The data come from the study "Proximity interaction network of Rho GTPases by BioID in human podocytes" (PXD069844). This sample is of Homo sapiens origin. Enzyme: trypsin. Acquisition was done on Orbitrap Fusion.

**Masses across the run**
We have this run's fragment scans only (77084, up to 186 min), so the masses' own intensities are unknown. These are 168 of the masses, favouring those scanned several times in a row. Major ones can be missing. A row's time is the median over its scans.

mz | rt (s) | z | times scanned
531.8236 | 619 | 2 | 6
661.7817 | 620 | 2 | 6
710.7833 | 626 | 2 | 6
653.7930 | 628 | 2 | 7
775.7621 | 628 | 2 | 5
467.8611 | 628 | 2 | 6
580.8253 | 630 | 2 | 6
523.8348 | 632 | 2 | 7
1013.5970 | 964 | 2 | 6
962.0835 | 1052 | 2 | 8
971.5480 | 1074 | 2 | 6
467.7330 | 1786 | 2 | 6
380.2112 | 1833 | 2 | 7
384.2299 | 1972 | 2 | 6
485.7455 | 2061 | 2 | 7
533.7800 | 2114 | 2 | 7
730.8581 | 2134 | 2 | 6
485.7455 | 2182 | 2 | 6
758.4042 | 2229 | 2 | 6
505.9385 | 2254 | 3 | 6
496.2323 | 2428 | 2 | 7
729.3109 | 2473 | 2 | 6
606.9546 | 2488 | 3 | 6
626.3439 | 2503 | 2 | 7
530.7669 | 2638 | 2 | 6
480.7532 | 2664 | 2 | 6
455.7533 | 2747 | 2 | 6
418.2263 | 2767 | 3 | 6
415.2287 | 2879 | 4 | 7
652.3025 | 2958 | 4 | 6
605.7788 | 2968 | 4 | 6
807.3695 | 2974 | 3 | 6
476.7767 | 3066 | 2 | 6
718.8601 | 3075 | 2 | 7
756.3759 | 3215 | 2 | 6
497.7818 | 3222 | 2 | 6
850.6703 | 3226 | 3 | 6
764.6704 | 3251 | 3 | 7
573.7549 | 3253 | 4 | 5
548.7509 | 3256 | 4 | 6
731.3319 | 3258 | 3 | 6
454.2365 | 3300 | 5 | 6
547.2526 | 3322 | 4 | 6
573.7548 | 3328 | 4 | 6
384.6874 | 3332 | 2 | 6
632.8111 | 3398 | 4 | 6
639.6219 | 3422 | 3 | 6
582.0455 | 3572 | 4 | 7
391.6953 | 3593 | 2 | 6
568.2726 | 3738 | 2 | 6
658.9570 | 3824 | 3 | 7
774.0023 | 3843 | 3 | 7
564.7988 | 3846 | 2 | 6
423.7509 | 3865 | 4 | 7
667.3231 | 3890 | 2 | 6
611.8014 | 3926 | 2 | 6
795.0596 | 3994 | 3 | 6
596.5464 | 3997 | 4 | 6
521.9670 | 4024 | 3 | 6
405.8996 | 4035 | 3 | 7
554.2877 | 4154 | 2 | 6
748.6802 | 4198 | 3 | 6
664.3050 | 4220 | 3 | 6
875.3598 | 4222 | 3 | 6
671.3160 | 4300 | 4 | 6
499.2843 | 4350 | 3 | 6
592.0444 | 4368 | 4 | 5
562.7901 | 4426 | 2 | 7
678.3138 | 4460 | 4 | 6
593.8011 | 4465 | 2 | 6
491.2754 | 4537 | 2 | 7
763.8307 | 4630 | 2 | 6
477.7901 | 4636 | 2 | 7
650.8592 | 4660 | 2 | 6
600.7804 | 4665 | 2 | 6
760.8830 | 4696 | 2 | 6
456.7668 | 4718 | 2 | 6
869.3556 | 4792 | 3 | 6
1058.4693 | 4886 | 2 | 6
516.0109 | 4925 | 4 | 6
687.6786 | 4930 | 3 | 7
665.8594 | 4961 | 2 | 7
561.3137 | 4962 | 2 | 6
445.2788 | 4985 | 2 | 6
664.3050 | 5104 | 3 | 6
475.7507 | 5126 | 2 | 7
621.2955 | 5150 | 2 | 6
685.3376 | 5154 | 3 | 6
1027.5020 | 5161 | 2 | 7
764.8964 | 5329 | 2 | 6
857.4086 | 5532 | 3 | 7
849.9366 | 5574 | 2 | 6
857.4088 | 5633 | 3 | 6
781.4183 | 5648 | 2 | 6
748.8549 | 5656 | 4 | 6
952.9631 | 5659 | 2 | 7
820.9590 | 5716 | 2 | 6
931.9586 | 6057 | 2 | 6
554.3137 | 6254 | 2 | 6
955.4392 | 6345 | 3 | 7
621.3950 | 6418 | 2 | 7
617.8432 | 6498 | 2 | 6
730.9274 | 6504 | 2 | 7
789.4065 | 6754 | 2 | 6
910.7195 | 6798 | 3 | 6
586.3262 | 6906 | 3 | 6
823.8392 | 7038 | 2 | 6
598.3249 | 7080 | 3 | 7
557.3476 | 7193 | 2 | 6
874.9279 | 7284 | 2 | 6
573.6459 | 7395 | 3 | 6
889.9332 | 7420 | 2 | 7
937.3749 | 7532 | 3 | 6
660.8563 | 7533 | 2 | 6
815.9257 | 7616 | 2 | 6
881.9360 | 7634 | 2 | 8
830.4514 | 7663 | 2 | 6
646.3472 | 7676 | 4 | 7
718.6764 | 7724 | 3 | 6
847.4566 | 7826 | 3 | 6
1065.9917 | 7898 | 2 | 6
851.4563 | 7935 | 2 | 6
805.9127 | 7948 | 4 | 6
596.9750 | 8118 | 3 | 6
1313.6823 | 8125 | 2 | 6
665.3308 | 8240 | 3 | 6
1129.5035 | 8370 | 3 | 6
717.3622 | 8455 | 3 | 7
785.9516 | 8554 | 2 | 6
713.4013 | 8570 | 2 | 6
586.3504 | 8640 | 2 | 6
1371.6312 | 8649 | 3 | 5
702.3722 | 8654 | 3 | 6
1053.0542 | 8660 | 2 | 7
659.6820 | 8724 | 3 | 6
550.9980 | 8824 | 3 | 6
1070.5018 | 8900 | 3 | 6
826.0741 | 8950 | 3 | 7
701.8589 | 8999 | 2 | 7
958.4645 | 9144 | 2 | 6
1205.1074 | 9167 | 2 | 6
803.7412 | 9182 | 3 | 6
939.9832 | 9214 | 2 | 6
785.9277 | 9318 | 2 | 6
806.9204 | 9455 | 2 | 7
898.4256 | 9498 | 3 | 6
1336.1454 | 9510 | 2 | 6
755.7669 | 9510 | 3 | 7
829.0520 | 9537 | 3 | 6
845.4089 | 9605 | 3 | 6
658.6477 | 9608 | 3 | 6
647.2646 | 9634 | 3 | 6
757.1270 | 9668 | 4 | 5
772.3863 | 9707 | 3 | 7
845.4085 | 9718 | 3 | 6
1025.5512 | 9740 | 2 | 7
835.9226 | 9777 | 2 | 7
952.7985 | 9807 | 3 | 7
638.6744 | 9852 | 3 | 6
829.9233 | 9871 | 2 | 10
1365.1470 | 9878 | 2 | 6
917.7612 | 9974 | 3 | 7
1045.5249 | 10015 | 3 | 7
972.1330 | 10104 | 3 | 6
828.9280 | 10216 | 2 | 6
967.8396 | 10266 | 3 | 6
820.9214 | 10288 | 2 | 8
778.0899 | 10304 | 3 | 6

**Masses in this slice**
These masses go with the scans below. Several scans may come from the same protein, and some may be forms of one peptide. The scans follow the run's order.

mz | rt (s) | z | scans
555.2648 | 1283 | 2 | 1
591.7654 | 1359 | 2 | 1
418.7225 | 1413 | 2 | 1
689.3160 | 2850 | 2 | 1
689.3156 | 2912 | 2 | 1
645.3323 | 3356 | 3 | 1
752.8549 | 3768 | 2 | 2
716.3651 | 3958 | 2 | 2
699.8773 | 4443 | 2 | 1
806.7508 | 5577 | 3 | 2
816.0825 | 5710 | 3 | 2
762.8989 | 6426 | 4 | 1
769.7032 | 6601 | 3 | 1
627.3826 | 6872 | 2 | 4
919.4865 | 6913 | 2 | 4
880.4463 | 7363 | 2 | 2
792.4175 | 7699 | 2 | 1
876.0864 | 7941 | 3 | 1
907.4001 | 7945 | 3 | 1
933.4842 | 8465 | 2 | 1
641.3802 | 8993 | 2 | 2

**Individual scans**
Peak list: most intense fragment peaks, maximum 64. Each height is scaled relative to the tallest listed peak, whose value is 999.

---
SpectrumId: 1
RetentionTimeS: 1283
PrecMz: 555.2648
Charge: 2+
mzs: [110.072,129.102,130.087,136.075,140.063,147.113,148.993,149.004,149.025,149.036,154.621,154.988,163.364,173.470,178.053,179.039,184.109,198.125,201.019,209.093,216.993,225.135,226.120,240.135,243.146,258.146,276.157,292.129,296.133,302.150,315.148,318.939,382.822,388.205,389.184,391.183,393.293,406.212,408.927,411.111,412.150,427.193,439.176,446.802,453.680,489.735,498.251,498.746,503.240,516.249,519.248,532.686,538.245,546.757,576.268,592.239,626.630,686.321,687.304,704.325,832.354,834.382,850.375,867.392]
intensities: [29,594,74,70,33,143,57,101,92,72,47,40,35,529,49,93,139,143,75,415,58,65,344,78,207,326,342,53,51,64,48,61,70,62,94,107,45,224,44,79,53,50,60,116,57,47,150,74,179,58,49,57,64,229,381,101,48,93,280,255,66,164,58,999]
Putative peptide: NKYQGQDEK (99%)
Fragment annotation: y1-H2O at 129.102; y1-NH3 at 130.087; Imm-Y at 136.075; y1 at 147.113; b2-H2O at 225.135; b2-NH3 at 226.120; b2 at 243.146; y2-H2O at 258.146; y2 at 276.157; int(YQ) at 292.129; b3-H2O at 388.205; b3-NH3 at 389.184; y3 at 391.183; b3 at 406.212; y8-NH3²⁺ at 489.735; y8²⁺ at 498.251; y4 at 519.248; precursor-NH3²⁺ at 546.757; y5 at 576.268; y6-H2O at 686.321; y6-NH3 at 687.304; y6 at 704.325; b7 at 834.382; y7-NH3 at 850.375; y7 at 867.392

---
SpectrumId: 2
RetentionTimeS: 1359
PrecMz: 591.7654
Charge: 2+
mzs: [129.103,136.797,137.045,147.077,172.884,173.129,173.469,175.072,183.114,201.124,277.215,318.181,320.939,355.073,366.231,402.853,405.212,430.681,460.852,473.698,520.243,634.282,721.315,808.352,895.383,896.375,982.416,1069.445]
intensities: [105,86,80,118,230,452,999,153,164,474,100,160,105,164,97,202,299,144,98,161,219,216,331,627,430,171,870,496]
Putative peptide: LSSSSSNDSGNK (99%)
Fragment annotation: y1-H2O at 129.103; int(SS-CO) at 147.077; a2 at 173.129; int(SS) at 175.072; b2-H2O at 183.114; b2 at 201.124; y3 at 318.181; y4 at 405.212; y5 at 520.243; y6 at 634.282; y7 at 721.315; y8 at 808.352; y9 at 895.383; y10 at 982.416; y11 at 1069.445

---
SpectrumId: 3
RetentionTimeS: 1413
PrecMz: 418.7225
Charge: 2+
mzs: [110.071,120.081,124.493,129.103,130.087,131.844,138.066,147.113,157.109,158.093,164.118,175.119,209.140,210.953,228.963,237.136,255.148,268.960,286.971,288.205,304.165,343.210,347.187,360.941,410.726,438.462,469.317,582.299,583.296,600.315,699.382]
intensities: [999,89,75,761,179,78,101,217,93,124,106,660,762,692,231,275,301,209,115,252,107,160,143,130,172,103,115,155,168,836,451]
Putative peptide: HVQEAPR (95%)
Fragment annotation: Imm-H at 110.071; y1-H2O at 157.109; y1-NH3 at 158.093; y1 at 175.119; a2 at 209.140; b2 at 237.136; y2-NH3 at 255.148; y3 at 343.210; b3-H2O at 347.187; y5-H2O at 582.299; y5 at 600.315; y6 at 699.382

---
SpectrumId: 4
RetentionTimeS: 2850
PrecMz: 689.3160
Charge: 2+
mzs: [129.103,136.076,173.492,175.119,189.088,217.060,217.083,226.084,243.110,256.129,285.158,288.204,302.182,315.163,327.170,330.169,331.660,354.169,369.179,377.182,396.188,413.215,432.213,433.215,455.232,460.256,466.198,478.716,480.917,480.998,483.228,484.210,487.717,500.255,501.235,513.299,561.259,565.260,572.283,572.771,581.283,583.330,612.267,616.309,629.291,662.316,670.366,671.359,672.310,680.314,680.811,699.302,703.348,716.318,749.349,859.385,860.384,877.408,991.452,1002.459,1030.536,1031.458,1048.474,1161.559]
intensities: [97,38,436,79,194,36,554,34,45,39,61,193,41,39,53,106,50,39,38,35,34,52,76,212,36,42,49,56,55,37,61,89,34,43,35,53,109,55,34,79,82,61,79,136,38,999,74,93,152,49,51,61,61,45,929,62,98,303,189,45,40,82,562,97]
Putative peptide: SELGNQSPSTS[Formyl]SR (40%); SELGNQSPSTSS[Formyl]R (40%)
These differ only in where the modification sits.
Fragment annotation, taking the likeliest candidate: y1 at 175.119; a2 at 189.088; b2 at 217.083; int(NQ) at 243.110; int(LGN) at 285.158; b3 at 330.169; y6²⁺ at 331.660; b4-H2O at 369.179; y3 at 377.182; int(LGNQ) at 413.215; b5-H2O at 483.228; b5-NH3 at 484.210; y9-NH3²⁺ at 487.717; b5 at 501.235; y5 at 565.260; y11-H2O²⁺ at 572.283; y11-NH3²⁺ at 572.771; y11²⁺ at 581.283; b6-NH3 at 612.267; b6 at 629.291; y6 at 662.316; precursor-H2O²⁺ at 680.314; precursor-NH3²⁺ at 680.811; b7-NH3 at 699.302; y7 at 749.349; y8-NH3 at 860.384; y8 at 877.408; y9 at 991.452; y10 at 1048.474; y11 at 1161.559

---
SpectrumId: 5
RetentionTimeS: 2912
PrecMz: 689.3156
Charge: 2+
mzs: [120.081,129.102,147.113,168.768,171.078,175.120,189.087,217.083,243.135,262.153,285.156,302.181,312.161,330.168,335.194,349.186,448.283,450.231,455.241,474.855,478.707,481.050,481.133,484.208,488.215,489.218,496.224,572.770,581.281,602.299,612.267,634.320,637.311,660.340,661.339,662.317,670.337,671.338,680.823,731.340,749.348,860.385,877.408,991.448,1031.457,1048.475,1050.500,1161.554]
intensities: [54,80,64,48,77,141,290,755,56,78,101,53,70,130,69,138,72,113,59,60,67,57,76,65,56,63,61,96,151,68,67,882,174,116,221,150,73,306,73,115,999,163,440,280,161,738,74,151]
Putative peptide: SELGNQS[Formyl]PSTSSR (75%); SELGNQSPS[Formyl]TSSR (15%)
These differ only in where the modification sits.
Fragment annotation, taking the likeliest candidate: y1 at 175.120; a2 at 189.087; b2 at 217.083; int(EL) at 243.135; y2 at 262.153; int(LGN) at 285.156; b3-H2O at 312.161; b3 at 330.168; y3 at 349.186; y4 at 450.231; b5-NH3 at 484.208; y9²⁺ at 496.224; y11-NH3²⁺ at 572.770; y11²⁺ at 581.281; b6-NH3 at 612.267; y6 at 634.320; y7-H2O at 731.340; y7 at 749.348; y8-NH3 at 860.385; y8 at 877.408; y9 at 991.448; y10-NH3 at 1031.457; y10 at 1048.475; y11 at 1161.554

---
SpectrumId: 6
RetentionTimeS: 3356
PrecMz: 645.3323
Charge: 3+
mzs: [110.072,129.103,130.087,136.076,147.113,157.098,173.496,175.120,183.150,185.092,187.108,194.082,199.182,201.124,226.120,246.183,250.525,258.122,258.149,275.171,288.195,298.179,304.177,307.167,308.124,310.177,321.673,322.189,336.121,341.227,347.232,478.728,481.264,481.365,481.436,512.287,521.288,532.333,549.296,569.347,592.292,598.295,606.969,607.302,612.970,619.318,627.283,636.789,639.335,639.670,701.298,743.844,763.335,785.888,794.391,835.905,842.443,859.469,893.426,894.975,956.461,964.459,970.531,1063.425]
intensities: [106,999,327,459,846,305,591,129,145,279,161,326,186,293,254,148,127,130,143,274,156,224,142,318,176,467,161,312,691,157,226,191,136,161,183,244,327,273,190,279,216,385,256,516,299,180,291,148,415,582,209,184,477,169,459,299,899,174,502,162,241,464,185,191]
Putative peptide: AIRIDGTDKATQDSDTVK (99%)
Fragment annotation: y1-H2O at 129.103; y1-NH3 at 130.087; y1 at 147.113; y2 at 246.183; b3 at 341.227; y3 at 347.232; b10-H2O²⁺ at 512.287; b10²⁺ at 521.288; y5 at 549.296; b5 at 569.347; precursor-H2O³⁺ at 639.335; precursor-NH3³⁺ at 639.670; b15-NH3²⁺ at 785.888; b15²⁺ at 794.391; b16-H2O²⁺ at 835.905; b8 at 842.443; y8 at 893.426; y9 at 964.459; b9 at 970.531

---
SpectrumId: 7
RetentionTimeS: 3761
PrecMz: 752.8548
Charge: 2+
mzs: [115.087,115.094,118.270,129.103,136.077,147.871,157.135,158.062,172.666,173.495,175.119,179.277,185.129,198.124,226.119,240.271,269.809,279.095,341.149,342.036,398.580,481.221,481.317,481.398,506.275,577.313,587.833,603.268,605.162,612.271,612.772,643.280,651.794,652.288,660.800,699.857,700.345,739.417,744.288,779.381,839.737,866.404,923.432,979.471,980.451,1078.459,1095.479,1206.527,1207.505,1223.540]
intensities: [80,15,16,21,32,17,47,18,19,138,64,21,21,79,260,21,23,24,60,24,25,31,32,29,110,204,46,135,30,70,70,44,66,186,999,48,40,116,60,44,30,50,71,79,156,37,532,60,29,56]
Putative peptide: LAPQN[Deamidated]GGSSDAPAYR (99%)
Fragment annotation: Imm-Y at 136.077; a2 at 157.135; y1 at 175.119; b2 at 185.129; int(PQ-CO) at 198.124; int(PQ) at 226.119; int(PQN[Deamidated]) at 341.149; y4 at 506.275; y5 at 577.313; y12-H2O²⁺ at 603.268; y12²⁺ at 612.271; y12²⁺+i at 612.772; y13-H2O²⁺ at 651.794; y13-NH3²⁺ at 652.288; y13²⁺ at 660.800; y7 at 779.381; y8 at 866.404; y9 at 923.432; y10 at 980.451; y11-NH3 at 1078.459; y11 at 1095.479; y12-NH3 at 1206.527; y12 at 1223.540

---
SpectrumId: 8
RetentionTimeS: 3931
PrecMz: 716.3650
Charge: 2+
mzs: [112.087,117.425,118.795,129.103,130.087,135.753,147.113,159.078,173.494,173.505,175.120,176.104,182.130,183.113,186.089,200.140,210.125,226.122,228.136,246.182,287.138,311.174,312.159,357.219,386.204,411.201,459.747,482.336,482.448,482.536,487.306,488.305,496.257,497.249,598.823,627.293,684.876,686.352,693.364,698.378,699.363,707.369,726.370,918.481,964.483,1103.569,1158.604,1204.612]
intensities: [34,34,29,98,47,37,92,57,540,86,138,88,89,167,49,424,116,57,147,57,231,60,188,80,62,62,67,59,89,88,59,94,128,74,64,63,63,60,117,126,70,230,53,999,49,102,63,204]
Putative peptide: QVTGQPQNAS[Formyl]FVK (85%)
Fragment annotation: y1-H2O at 129.103; y1-NH3 at 130.087; y1 at 147.113; int(TG) at 159.078; int(GQ) at 186.089; a2 at 200.140; b2-H2O at 210.125; int(QP) at 226.122; b2 at 228.136; y2 at 246.182; int(TGQ) at 287.138; b3-H2O at 311.174; b3-NH3 at 312.159; b4 at 386.204; int(GQPQ) at 411.201; y8²⁺ at 459.747; b5-H2O at 496.257; b5-NH3 at 497.249; y6 at 693.364; precursor-H2O²⁺ at 707.369; y8 at 918.481; y10 at 1103.569; y11 at 1204.612

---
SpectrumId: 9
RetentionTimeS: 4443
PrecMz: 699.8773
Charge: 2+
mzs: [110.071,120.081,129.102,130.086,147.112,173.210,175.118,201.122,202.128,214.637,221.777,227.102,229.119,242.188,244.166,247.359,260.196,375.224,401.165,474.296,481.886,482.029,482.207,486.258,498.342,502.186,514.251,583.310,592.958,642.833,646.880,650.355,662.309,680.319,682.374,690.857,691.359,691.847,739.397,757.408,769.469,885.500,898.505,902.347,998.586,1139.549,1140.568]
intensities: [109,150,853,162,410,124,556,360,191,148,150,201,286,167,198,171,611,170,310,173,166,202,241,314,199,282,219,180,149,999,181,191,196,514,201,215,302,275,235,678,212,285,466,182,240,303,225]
Putative peptide: VEGDLKGPEVDIK (50%); VEGDLKGPEVDLK (50%)
The sequence fits with Ile and with Leu.
Fragment annotation, taking the likeliest candidate: y1-H2O at 129.102; y1-NH3 at 130.086; y1 at 147.112; a2 at 201.122; b2 at 229.119; y2-H2O at 242.188; y2 at 260.196; y3 at 375.224; b4 at 401.165; y4 at 474.296; a5 at 486.258; b5 at 514.251; y6-H2O at 682.374; precursor-NH3²⁺ at 691.359; y7-H2O at 739.397; y7 at 757.408; y8 at 885.500; y9 at 998.586; b11 at 1139.549

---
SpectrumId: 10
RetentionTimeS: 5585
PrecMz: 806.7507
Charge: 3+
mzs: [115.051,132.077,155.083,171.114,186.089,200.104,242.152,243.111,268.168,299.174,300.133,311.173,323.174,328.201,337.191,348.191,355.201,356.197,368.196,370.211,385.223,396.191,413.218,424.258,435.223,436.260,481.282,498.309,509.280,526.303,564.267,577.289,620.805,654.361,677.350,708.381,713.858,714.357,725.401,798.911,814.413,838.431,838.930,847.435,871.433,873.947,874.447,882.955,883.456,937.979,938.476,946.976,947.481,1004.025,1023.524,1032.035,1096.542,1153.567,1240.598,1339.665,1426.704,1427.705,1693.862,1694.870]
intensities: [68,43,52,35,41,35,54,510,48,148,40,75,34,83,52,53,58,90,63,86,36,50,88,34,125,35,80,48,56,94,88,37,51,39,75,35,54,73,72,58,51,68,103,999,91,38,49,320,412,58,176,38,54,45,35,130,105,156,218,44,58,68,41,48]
Putative peptide: GGQIGLQAPGLSVSGPQGHLESGSGK (99%)
Fragment annotation: b2 at 115.051; int(PG) at 155.083; int(IG) at 171.114; int(GQ) at 186.089; int(QA) at 200.104; int(QI) at 242.152; b3 at 243.111; int(PGL) at 268.168; int(GQI) at 299.174; a4 at 328.201; y4 at 348.191; int(PGLS) at 355.201; b4 at 356.197; int(GLQA) at 370.211; a5 at 385.223; b5-NH3 at 396.191; b5 at 413.218; y5 at 435.223; a6 at 498.309; b6-NH3 at 509.280; b6 at 526.303; y6 at 564.267; y12²⁺ at 577.289; y13²⁺ at 620.805; b7 at 654.361; y7 at 677.350; y15²⁺ at 713.858; y15²⁺+i at 714.357; b8 at 725.401; y17²⁺ at 798.911; y8 at 814.413; y18-H2O²⁺ at 838.431; y18-NH3²⁺ at 838.930; y18²⁺ at 847.435; y9 at 871.433; y19-H2O²⁺ at 873.947; y19-NH3²⁺ at 874.447; y19²⁺ at 882.955; y19²⁺+i at 883.456; y20-H2O²⁺ at 937.979; y20-NH3²⁺ at 938.476; y20²⁺ at 946.976; y20²⁺+i at 947.481; y22-NH3²⁺ at 1023.524; y22²⁺ at 1032.035; y11 at 1096.542; y12 at 1153.567; y13 at 1240.598; y14 at 1339.665; y15 at 1426.704; y15+i at 1427.705; y18 at 1693.862; y18+i at 1694.870

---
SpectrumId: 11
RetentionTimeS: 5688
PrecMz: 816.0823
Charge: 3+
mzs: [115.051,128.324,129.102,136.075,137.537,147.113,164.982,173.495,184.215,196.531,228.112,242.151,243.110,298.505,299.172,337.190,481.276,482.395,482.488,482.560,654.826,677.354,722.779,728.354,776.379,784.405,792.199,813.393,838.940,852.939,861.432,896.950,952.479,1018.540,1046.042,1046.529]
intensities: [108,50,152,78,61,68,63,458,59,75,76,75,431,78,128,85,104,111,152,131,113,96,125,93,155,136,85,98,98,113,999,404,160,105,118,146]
Putative peptide: GGQIGLQAPGLSVS[Formyl]GPQGHLESGSGK (15%); GGQIGLQAPGLS[Formyl]VSGPQGHLESGSGK (15%)
These differ only in where the modification sits.
Fragment annotation, taking the likeliest candidate: b2 at 115.051; y1-H2O at 129.102; y1 at 147.113; int(QI) at 242.151; b3 at 243.110; int(GQI) at 299.172; y7 at 677.354; y18²⁺ at 861.432; y19²⁺ at 896.950; y22²⁺ at 1046.042

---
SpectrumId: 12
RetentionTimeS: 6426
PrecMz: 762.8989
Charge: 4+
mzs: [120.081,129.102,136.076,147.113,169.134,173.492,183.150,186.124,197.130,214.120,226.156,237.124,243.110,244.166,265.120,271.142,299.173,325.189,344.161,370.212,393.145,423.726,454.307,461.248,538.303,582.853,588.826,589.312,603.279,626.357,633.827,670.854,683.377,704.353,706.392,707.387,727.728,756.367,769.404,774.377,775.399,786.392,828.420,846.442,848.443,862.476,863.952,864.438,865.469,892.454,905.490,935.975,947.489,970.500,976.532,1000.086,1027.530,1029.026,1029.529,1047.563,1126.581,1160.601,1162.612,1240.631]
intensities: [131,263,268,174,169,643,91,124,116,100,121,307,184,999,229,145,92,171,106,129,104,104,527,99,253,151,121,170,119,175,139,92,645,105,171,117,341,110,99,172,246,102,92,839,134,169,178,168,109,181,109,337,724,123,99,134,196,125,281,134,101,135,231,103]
Putative peptide: GGQIGLQAPGLSVSGPQGHLESGSGK[Carboxymethyl]VTFPK (30%)
Fragment annotation: Imm-F at 120.081; y1-H2O at 129.102; y1 at 147.113; y2-H2O at 226.156; b3 at 243.110; y2 at 244.166; int(GQI) at 299.173; int(GLQA) at 370.212; y8²⁺ at 461.248; b8-H2O at 707.387; y23³⁺ at 775.399; y16²⁺ at 863.952; y17²⁺ at 892.454; y18²⁺ at 935.975; b22-NH3²⁺ at 1027.530; y20²⁺ at 1029.026; y20²⁺+i at 1029.529; y10-H2O at 1047.563; y23²⁺ at 1162.612

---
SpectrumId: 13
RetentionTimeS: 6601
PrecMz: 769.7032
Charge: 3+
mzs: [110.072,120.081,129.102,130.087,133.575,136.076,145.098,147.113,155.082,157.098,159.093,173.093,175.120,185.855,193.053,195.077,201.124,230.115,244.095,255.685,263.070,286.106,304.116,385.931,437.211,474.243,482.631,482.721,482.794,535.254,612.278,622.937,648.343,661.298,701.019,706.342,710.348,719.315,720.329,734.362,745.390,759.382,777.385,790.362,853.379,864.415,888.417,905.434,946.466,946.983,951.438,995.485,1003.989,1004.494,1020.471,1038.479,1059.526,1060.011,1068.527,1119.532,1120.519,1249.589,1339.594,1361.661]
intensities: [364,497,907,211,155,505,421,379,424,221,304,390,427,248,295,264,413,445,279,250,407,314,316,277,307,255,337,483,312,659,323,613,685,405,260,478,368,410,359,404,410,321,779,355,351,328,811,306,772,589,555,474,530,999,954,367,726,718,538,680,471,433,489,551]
Putative peptide: ATQDSDTVKLEVDQELSN[Ammonia-loss]GFK (70%)
Fragment annotation: Imm-F at 120.081; y1-H2O at 129.102; y1-NH3 at 130.087; a2 at 145.098; y1 at 147.113; b2-H2O at 155.082; b2 at 173.093; int(SDT-H2O) at 286.106; int(SDT) at 304.116; y5 at 535.254; y6 at 648.343; y13²⁺ at 745.390; y7-H2O at 759.382; y7 at 777.385; y8-NH3 at 888.417; y8 at 905.434; b9 at 946.466; y18-NH3²⁺ at 995.485; y18²⁺ at 1003.989; y18²⁺+i at 1004.494; y9 at 1020.471; b10 at 1059.526; y10 at 1119.532; y12 at 1361.661

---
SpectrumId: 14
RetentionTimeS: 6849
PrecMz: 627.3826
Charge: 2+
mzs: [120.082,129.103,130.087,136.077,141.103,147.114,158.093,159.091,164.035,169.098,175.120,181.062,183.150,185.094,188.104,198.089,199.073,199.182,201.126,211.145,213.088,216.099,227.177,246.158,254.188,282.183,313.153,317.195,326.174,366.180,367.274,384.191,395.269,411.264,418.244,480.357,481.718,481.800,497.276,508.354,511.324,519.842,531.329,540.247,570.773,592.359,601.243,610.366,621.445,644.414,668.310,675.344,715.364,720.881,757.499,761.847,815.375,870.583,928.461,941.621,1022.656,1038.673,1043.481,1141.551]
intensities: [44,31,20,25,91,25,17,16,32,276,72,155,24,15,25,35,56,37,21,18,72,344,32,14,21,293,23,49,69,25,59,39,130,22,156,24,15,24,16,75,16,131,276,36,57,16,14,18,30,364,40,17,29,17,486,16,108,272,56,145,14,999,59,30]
Putative peptide: SQPAILLLTAAR (99%)
Fragment annotation: int(PA-CO) at 141.103; y1-NH3 at 158.093; int(PA) at 169.098; y1 at 175.120; a2 at 188.104; b2-H2O at 198.089; b2-NH3 at 199.073; int(IL-CO) at 199.182; b2 at 216.099; int(IL) at 227.177; y2 at 246.158; int(PAI) at 282.183; b3 at 313.153; y3 at 317.195; b4-H2O at 366.180; b4 at 384.191; int(PAIL) at 395.269; y4 at 418.244; b5 at 497.276; int(PAILL) at 508.354; y10-NH3²⁺ at 511.324; y10²⁺ at 519.842; y5 at 531.329; b6 at 610.366; y6 at 644.414; y7 at 757.499; y8 at 870.583; y9 at 941.621; y10 at 1038.673

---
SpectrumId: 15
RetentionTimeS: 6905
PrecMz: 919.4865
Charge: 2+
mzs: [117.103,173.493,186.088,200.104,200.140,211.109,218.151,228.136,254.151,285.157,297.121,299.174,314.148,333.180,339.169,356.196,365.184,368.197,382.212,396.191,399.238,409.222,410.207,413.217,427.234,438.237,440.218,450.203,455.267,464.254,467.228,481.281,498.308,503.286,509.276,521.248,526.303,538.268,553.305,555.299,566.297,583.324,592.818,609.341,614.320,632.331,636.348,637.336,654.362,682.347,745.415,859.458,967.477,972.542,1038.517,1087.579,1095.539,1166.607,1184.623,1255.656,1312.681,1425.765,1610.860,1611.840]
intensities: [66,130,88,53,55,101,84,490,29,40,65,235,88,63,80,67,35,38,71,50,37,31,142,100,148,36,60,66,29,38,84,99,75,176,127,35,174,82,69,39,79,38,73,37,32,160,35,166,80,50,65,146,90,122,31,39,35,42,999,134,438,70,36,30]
Putative peptide: VQANLGAPDINIEGLDAK (99%)
Fragment annotation: int(AN) at 186.088; int(QA) at 200.104; a2 at 200.140; b2-NH3 at 211.109; y2 at 218.151; b2 at 228.136; int(NLG) at 285.157; b3 at 299.174; int(QAN) at 314.148; y3 at 333.180; int(ANLG) at 356.196; b4-NH3 at 396.191; b4 at 413.217; int(QANL) at 427.234; int(PDIN) at 440.218; a5 at 498.308; y5 at 503.286; b5-NH3 at 509.276; b5 at 526.303; int(PDINI) at 553.305; b6-NH3 at 566.297; b6 at 583.324; y11²⁺ at 592.818; y6-H2O at 614.320; y6 at 632.331; b7-H2O at 636.348; b7-NH3 at 637.336; b7 at 654.362; int(PDINIE) at 682.347; y7 at 745.415; y8 at 859.458; y9 at 972.542; y10 at 1087.579; y11-H2O at 1166.607; y11 at 1184.623; y12 at 1255.656; y13 at 1312.681; y14 at 1425.765; y16 at 1610.860

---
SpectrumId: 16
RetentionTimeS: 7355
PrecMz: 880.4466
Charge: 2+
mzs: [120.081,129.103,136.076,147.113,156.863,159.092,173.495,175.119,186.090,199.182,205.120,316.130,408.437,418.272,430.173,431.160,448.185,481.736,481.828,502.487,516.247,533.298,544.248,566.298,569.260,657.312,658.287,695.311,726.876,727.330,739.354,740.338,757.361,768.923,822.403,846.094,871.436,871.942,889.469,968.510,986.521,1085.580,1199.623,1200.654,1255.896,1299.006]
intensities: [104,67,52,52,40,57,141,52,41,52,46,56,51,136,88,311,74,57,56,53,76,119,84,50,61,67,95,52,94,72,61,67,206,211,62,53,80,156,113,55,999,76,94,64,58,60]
Putative peptide: QGFDLNVPGGEIDASLK (99%)
Fragment annotation: Imm-F at 120.081; y1-H2O at 129.103; y1 at 147.113; b2 at 186.090; b3-NH3 at 316.130; y4 at 418.272; b4-H2O at 430.173; b4-NH3 at 431.160; b4 at 448.185; y5 at 533.298; b5-NH3 at 544.248; int(PGGEID) at 569.260; b6-H2O at 657.312; b6-NH3 at 658.287; b7-NH3 at 757.361; b8 at 871.436; precursor-NH3²⁺ at 871.942; y9 at 889.469; y10-H2O at 968.510; y10 at 986.521; y11 at 1085.580; y12 at 1199.623

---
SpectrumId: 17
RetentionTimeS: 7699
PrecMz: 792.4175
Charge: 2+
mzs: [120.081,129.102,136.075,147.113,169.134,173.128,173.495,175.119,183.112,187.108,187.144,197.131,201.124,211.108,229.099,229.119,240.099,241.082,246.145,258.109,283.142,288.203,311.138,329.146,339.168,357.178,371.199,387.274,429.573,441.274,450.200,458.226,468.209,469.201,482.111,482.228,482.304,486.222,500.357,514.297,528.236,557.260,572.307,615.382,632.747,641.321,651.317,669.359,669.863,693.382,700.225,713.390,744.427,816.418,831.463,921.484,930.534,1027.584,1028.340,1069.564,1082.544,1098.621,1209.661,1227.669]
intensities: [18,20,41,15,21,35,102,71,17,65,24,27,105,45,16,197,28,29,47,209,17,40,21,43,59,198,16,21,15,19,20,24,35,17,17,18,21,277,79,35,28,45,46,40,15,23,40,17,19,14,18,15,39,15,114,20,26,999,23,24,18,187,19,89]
Putative peptide: [Formyl]-SIQEAPVSEDLVIR (80%); S[Formyl]IQEAPVSEDLVIR (10%)
These differ only in where the modification sits.
Fragment annotation, taking the likeliest candidate: int(PV-CO) at 169.134; y1 at 175.119; int(VS) at 187.108; int(PV) at 197.131; a2 at 201.124; b2-H2O at 211.108; b2 at 229.119; int(QE-H2O) at 240.099; int(QE) at 258.109; y2 at 288.203; int(QEA-H2O) at 311.138; int(QEA) at 329.146; b3-H2O at 339.168; b3 at 357.178; y3 at 387.274; int(DLVI) at 441.274; a4 at 458.226; b4-H2O at 468.209; b4-NH3 at 469.201; b4 at 486.222; y4 at 500.357; y9²⁺ at 514.297; int(PVSED) at 528.236; b5 at 557.260; y5 at 615.382; int(PVSEDL) at 641.321; y12-H2O²⁺ at 669.359; y12-H2O²⁺+i at 669.863; y6 at 744.427; y7 at 831.463; y8 at 930.534; y9 at 1027.584; y10 at 1098.621; y11-H2O at 1209.661; y11 at 1227.669

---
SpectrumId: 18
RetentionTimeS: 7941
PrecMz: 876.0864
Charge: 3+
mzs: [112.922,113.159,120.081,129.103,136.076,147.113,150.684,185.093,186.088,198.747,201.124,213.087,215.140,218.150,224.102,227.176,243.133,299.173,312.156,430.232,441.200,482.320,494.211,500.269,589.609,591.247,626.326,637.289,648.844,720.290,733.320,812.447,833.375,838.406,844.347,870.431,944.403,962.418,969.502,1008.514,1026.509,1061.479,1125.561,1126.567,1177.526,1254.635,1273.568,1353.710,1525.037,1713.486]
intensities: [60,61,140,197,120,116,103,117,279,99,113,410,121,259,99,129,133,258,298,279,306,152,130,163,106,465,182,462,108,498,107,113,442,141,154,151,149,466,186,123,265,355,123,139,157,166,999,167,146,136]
Putative peptide: LEGDLTGPSVGVEVPDVELEC[Carboxymethyl]PDAK (99%)
Fragment annotation: y1-H2O at 129.103; y1 at 147.113; int(PS) at 185.093; y2-NH3 at 201.124; int(PD) at 213.087; a2 at 215.140; y2 at 218.150; b2 at 243.133; int(VPD) at 312.156; y4 at 430.232; int(EVPD) at 441.200; y5 at 591.247; y11²⁺ at 637.289; y6 at 720.290; y7 at 833.375; b9 at 870.431; y8-H2O at 944.403; y8 at 962.418; b10 at 969.502; b11-H2O at 1008.514; b11 at 1026.509; y9 at 1061.479; b13 at 1254.635; y11 at 1273.568; b14 at 1353.710

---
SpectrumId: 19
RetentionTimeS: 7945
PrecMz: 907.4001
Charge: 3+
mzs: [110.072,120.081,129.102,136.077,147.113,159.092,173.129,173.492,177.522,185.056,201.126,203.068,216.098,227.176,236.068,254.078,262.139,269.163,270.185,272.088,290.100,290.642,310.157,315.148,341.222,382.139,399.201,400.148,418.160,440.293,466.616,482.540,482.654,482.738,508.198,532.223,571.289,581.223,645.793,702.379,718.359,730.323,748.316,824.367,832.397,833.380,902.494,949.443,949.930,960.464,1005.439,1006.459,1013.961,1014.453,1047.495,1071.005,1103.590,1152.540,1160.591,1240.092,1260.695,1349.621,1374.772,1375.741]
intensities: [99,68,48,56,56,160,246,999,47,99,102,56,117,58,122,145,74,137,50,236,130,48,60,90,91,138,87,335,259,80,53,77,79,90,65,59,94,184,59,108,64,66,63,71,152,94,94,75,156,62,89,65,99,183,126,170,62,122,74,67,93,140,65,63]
Putative peptide: [Formyl]-SSSQYIESFWQSSQSQNFTAHDK (80%)
Fragment annotation: Imm-H at 110.072; Imm-F at 120.081; y1-H2O at 129.102; Imm-Y at 136.077; y1 at 147.113; Imm-W at 159.092; b2-H2O at 185.056; b2 at 203.068; y2 at 262.139; b3-H2O at 272.088; b3 at 290.100; y3 at 399.201; b4-H2O at 400.148; b4 at 418.160; y5 at 571.289; b5 at 581.223; y6 at 718.359; y7 at 832.397; y16²⁺ at 949.443; y8 at 960.464; y17-NH3²⁺ at 1005.439; y17²⁺ at 1013.961; y17²⁺+i at 1014.453; y9 at 1047.495; y12 at 1349.621

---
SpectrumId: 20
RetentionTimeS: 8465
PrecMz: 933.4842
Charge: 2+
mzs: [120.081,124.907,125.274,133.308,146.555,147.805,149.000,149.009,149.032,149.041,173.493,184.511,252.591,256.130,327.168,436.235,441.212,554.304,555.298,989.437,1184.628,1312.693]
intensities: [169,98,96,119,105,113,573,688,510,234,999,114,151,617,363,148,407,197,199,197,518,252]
Putative peptide: [Formyl]-VQANLGAPDINIEGLDAK (40%)
Fragment annotation: b2 at 256.130; b3 at 327.168; b4 at 441.212; b5 at 554.304; y11 at 1184.628; y13 at 1312.693

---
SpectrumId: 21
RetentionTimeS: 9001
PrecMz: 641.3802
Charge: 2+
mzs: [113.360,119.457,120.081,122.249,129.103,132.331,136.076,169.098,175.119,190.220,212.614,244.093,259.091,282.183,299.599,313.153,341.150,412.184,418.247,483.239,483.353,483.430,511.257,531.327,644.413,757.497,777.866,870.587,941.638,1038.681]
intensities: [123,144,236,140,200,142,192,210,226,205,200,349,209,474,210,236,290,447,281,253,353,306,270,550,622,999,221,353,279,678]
Relative to scan 14, the neutral mass is about 28.00 Da heavier. Recurring here: that scan's y1, y4, y5, y6, y7, y8 and y10. Moved by the same mass: that scan's b2 to 244.093, b3 to 341.150, b4 to 412.184.
Putative peptide: [Formyl]-SQPAILLLTAAR (85%)
Fragment annotation: int(PA) at 169.098; y1 at 175.119; b2 at 244.093; int(PAI) at 282.183; a3 at 313.153; b3 at 341.150; b4 at 412.184; y4 at 418.247; y5 at 531.327; y6 at 644.413; y7 at 757.497; y8 at 870.587; y10 at 1038.681

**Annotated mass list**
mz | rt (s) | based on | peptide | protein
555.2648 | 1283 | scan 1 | NKYQGQDEK | TOR1AIP1
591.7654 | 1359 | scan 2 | LSSSSSNDSGNK | AHNAK
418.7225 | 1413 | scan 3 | HVQEAPR | TTF1
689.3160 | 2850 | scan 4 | SELGNQSPSTS[Formyl]SR (site uncertain) | TOR1AIP1
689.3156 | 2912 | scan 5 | SELGNQS[Formyl]PSTSSR (site uncertain) | TOR1AIP1
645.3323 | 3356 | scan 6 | AIRIDGTDKATQDSDTVK | TOR1AIP1
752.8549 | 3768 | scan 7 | LAPQN[Deamidated]GGSSDAPAYR | TOR1AIP1
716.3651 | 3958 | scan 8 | QVTGQPQNAS[Formyl]FVK | TOR1AIP1
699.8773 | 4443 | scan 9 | VEGDLKGPEVDIK (I or L uncertain) | AHNAK
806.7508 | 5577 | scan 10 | GGQIGLQAPGLSVSGPQGHLESGSGK | AHNAK
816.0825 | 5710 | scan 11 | GGQIGLQAPGLSVS[Formyl]GPQGHLESGSGK (only a guess) | AHNAK, if the peptide is right
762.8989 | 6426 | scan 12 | GGQIGLQAPGLSVSGPQGHLESGSGK[Carboxymethyl]VTFPK (only a guess) | AHNAK, if the peptide is right
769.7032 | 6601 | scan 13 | ATQDSDTVKLEVDQELSN[Ammonia-loss]GFK (uncertain) | TOR1AIP1, if the peptide is right
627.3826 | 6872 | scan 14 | SQPAILLLTAAR | TOR1AIP1
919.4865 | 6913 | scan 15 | VQANLGAPDINIEGLDAK | AHNAK
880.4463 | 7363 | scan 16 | QGFDLNVPGGEIDASLK | AHNAK
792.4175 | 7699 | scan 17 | [Formyl]-SIQEAPVSEDLVIR (site uncertain) | TOR1AIP1
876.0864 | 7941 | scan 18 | LEGDLTGPSVGVEVPDVELEC[Carboxymethyl]PDAK | AHNAK
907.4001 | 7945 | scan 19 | [Formyl]-SSSQYIESFWQSSQSQNFTAHDK (uncertain) | TOR1AIP1, if the peptide is right
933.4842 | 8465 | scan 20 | [Formyl]-VQANLGAPDINIEGLDAK (only a guess) | AHNAK, if the peptide is right
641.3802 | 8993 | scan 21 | [Formyl]-SQPAILLLTAAR | TOR1AIP1

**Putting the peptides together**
- Scans 1, 4, 5, 6, 7, 8, 14, 17 and 21: 7 peptides of Torsin-1A-interacting protein 1 (TOR1AIP1, Q5JTV8). These scans cover residues 32-46, 179-192, 309-334, 377-385, 405-416 and 441-458 of its 583 residues. Scans 13 and 19 may belong here too.
- Scans 2, 9, 10, 15, 16 and 18: 6 peptides of Neuroblast differentiation-associated protein AHNAK (AHNAK, Q09666). These scans cover residues 1880-1904, 2604-2616, 5040-5056, 5164-5181, 5630-5655 and 5862-5873 of its 5890 residues. Scans 11, 12 and 20 may belong here too.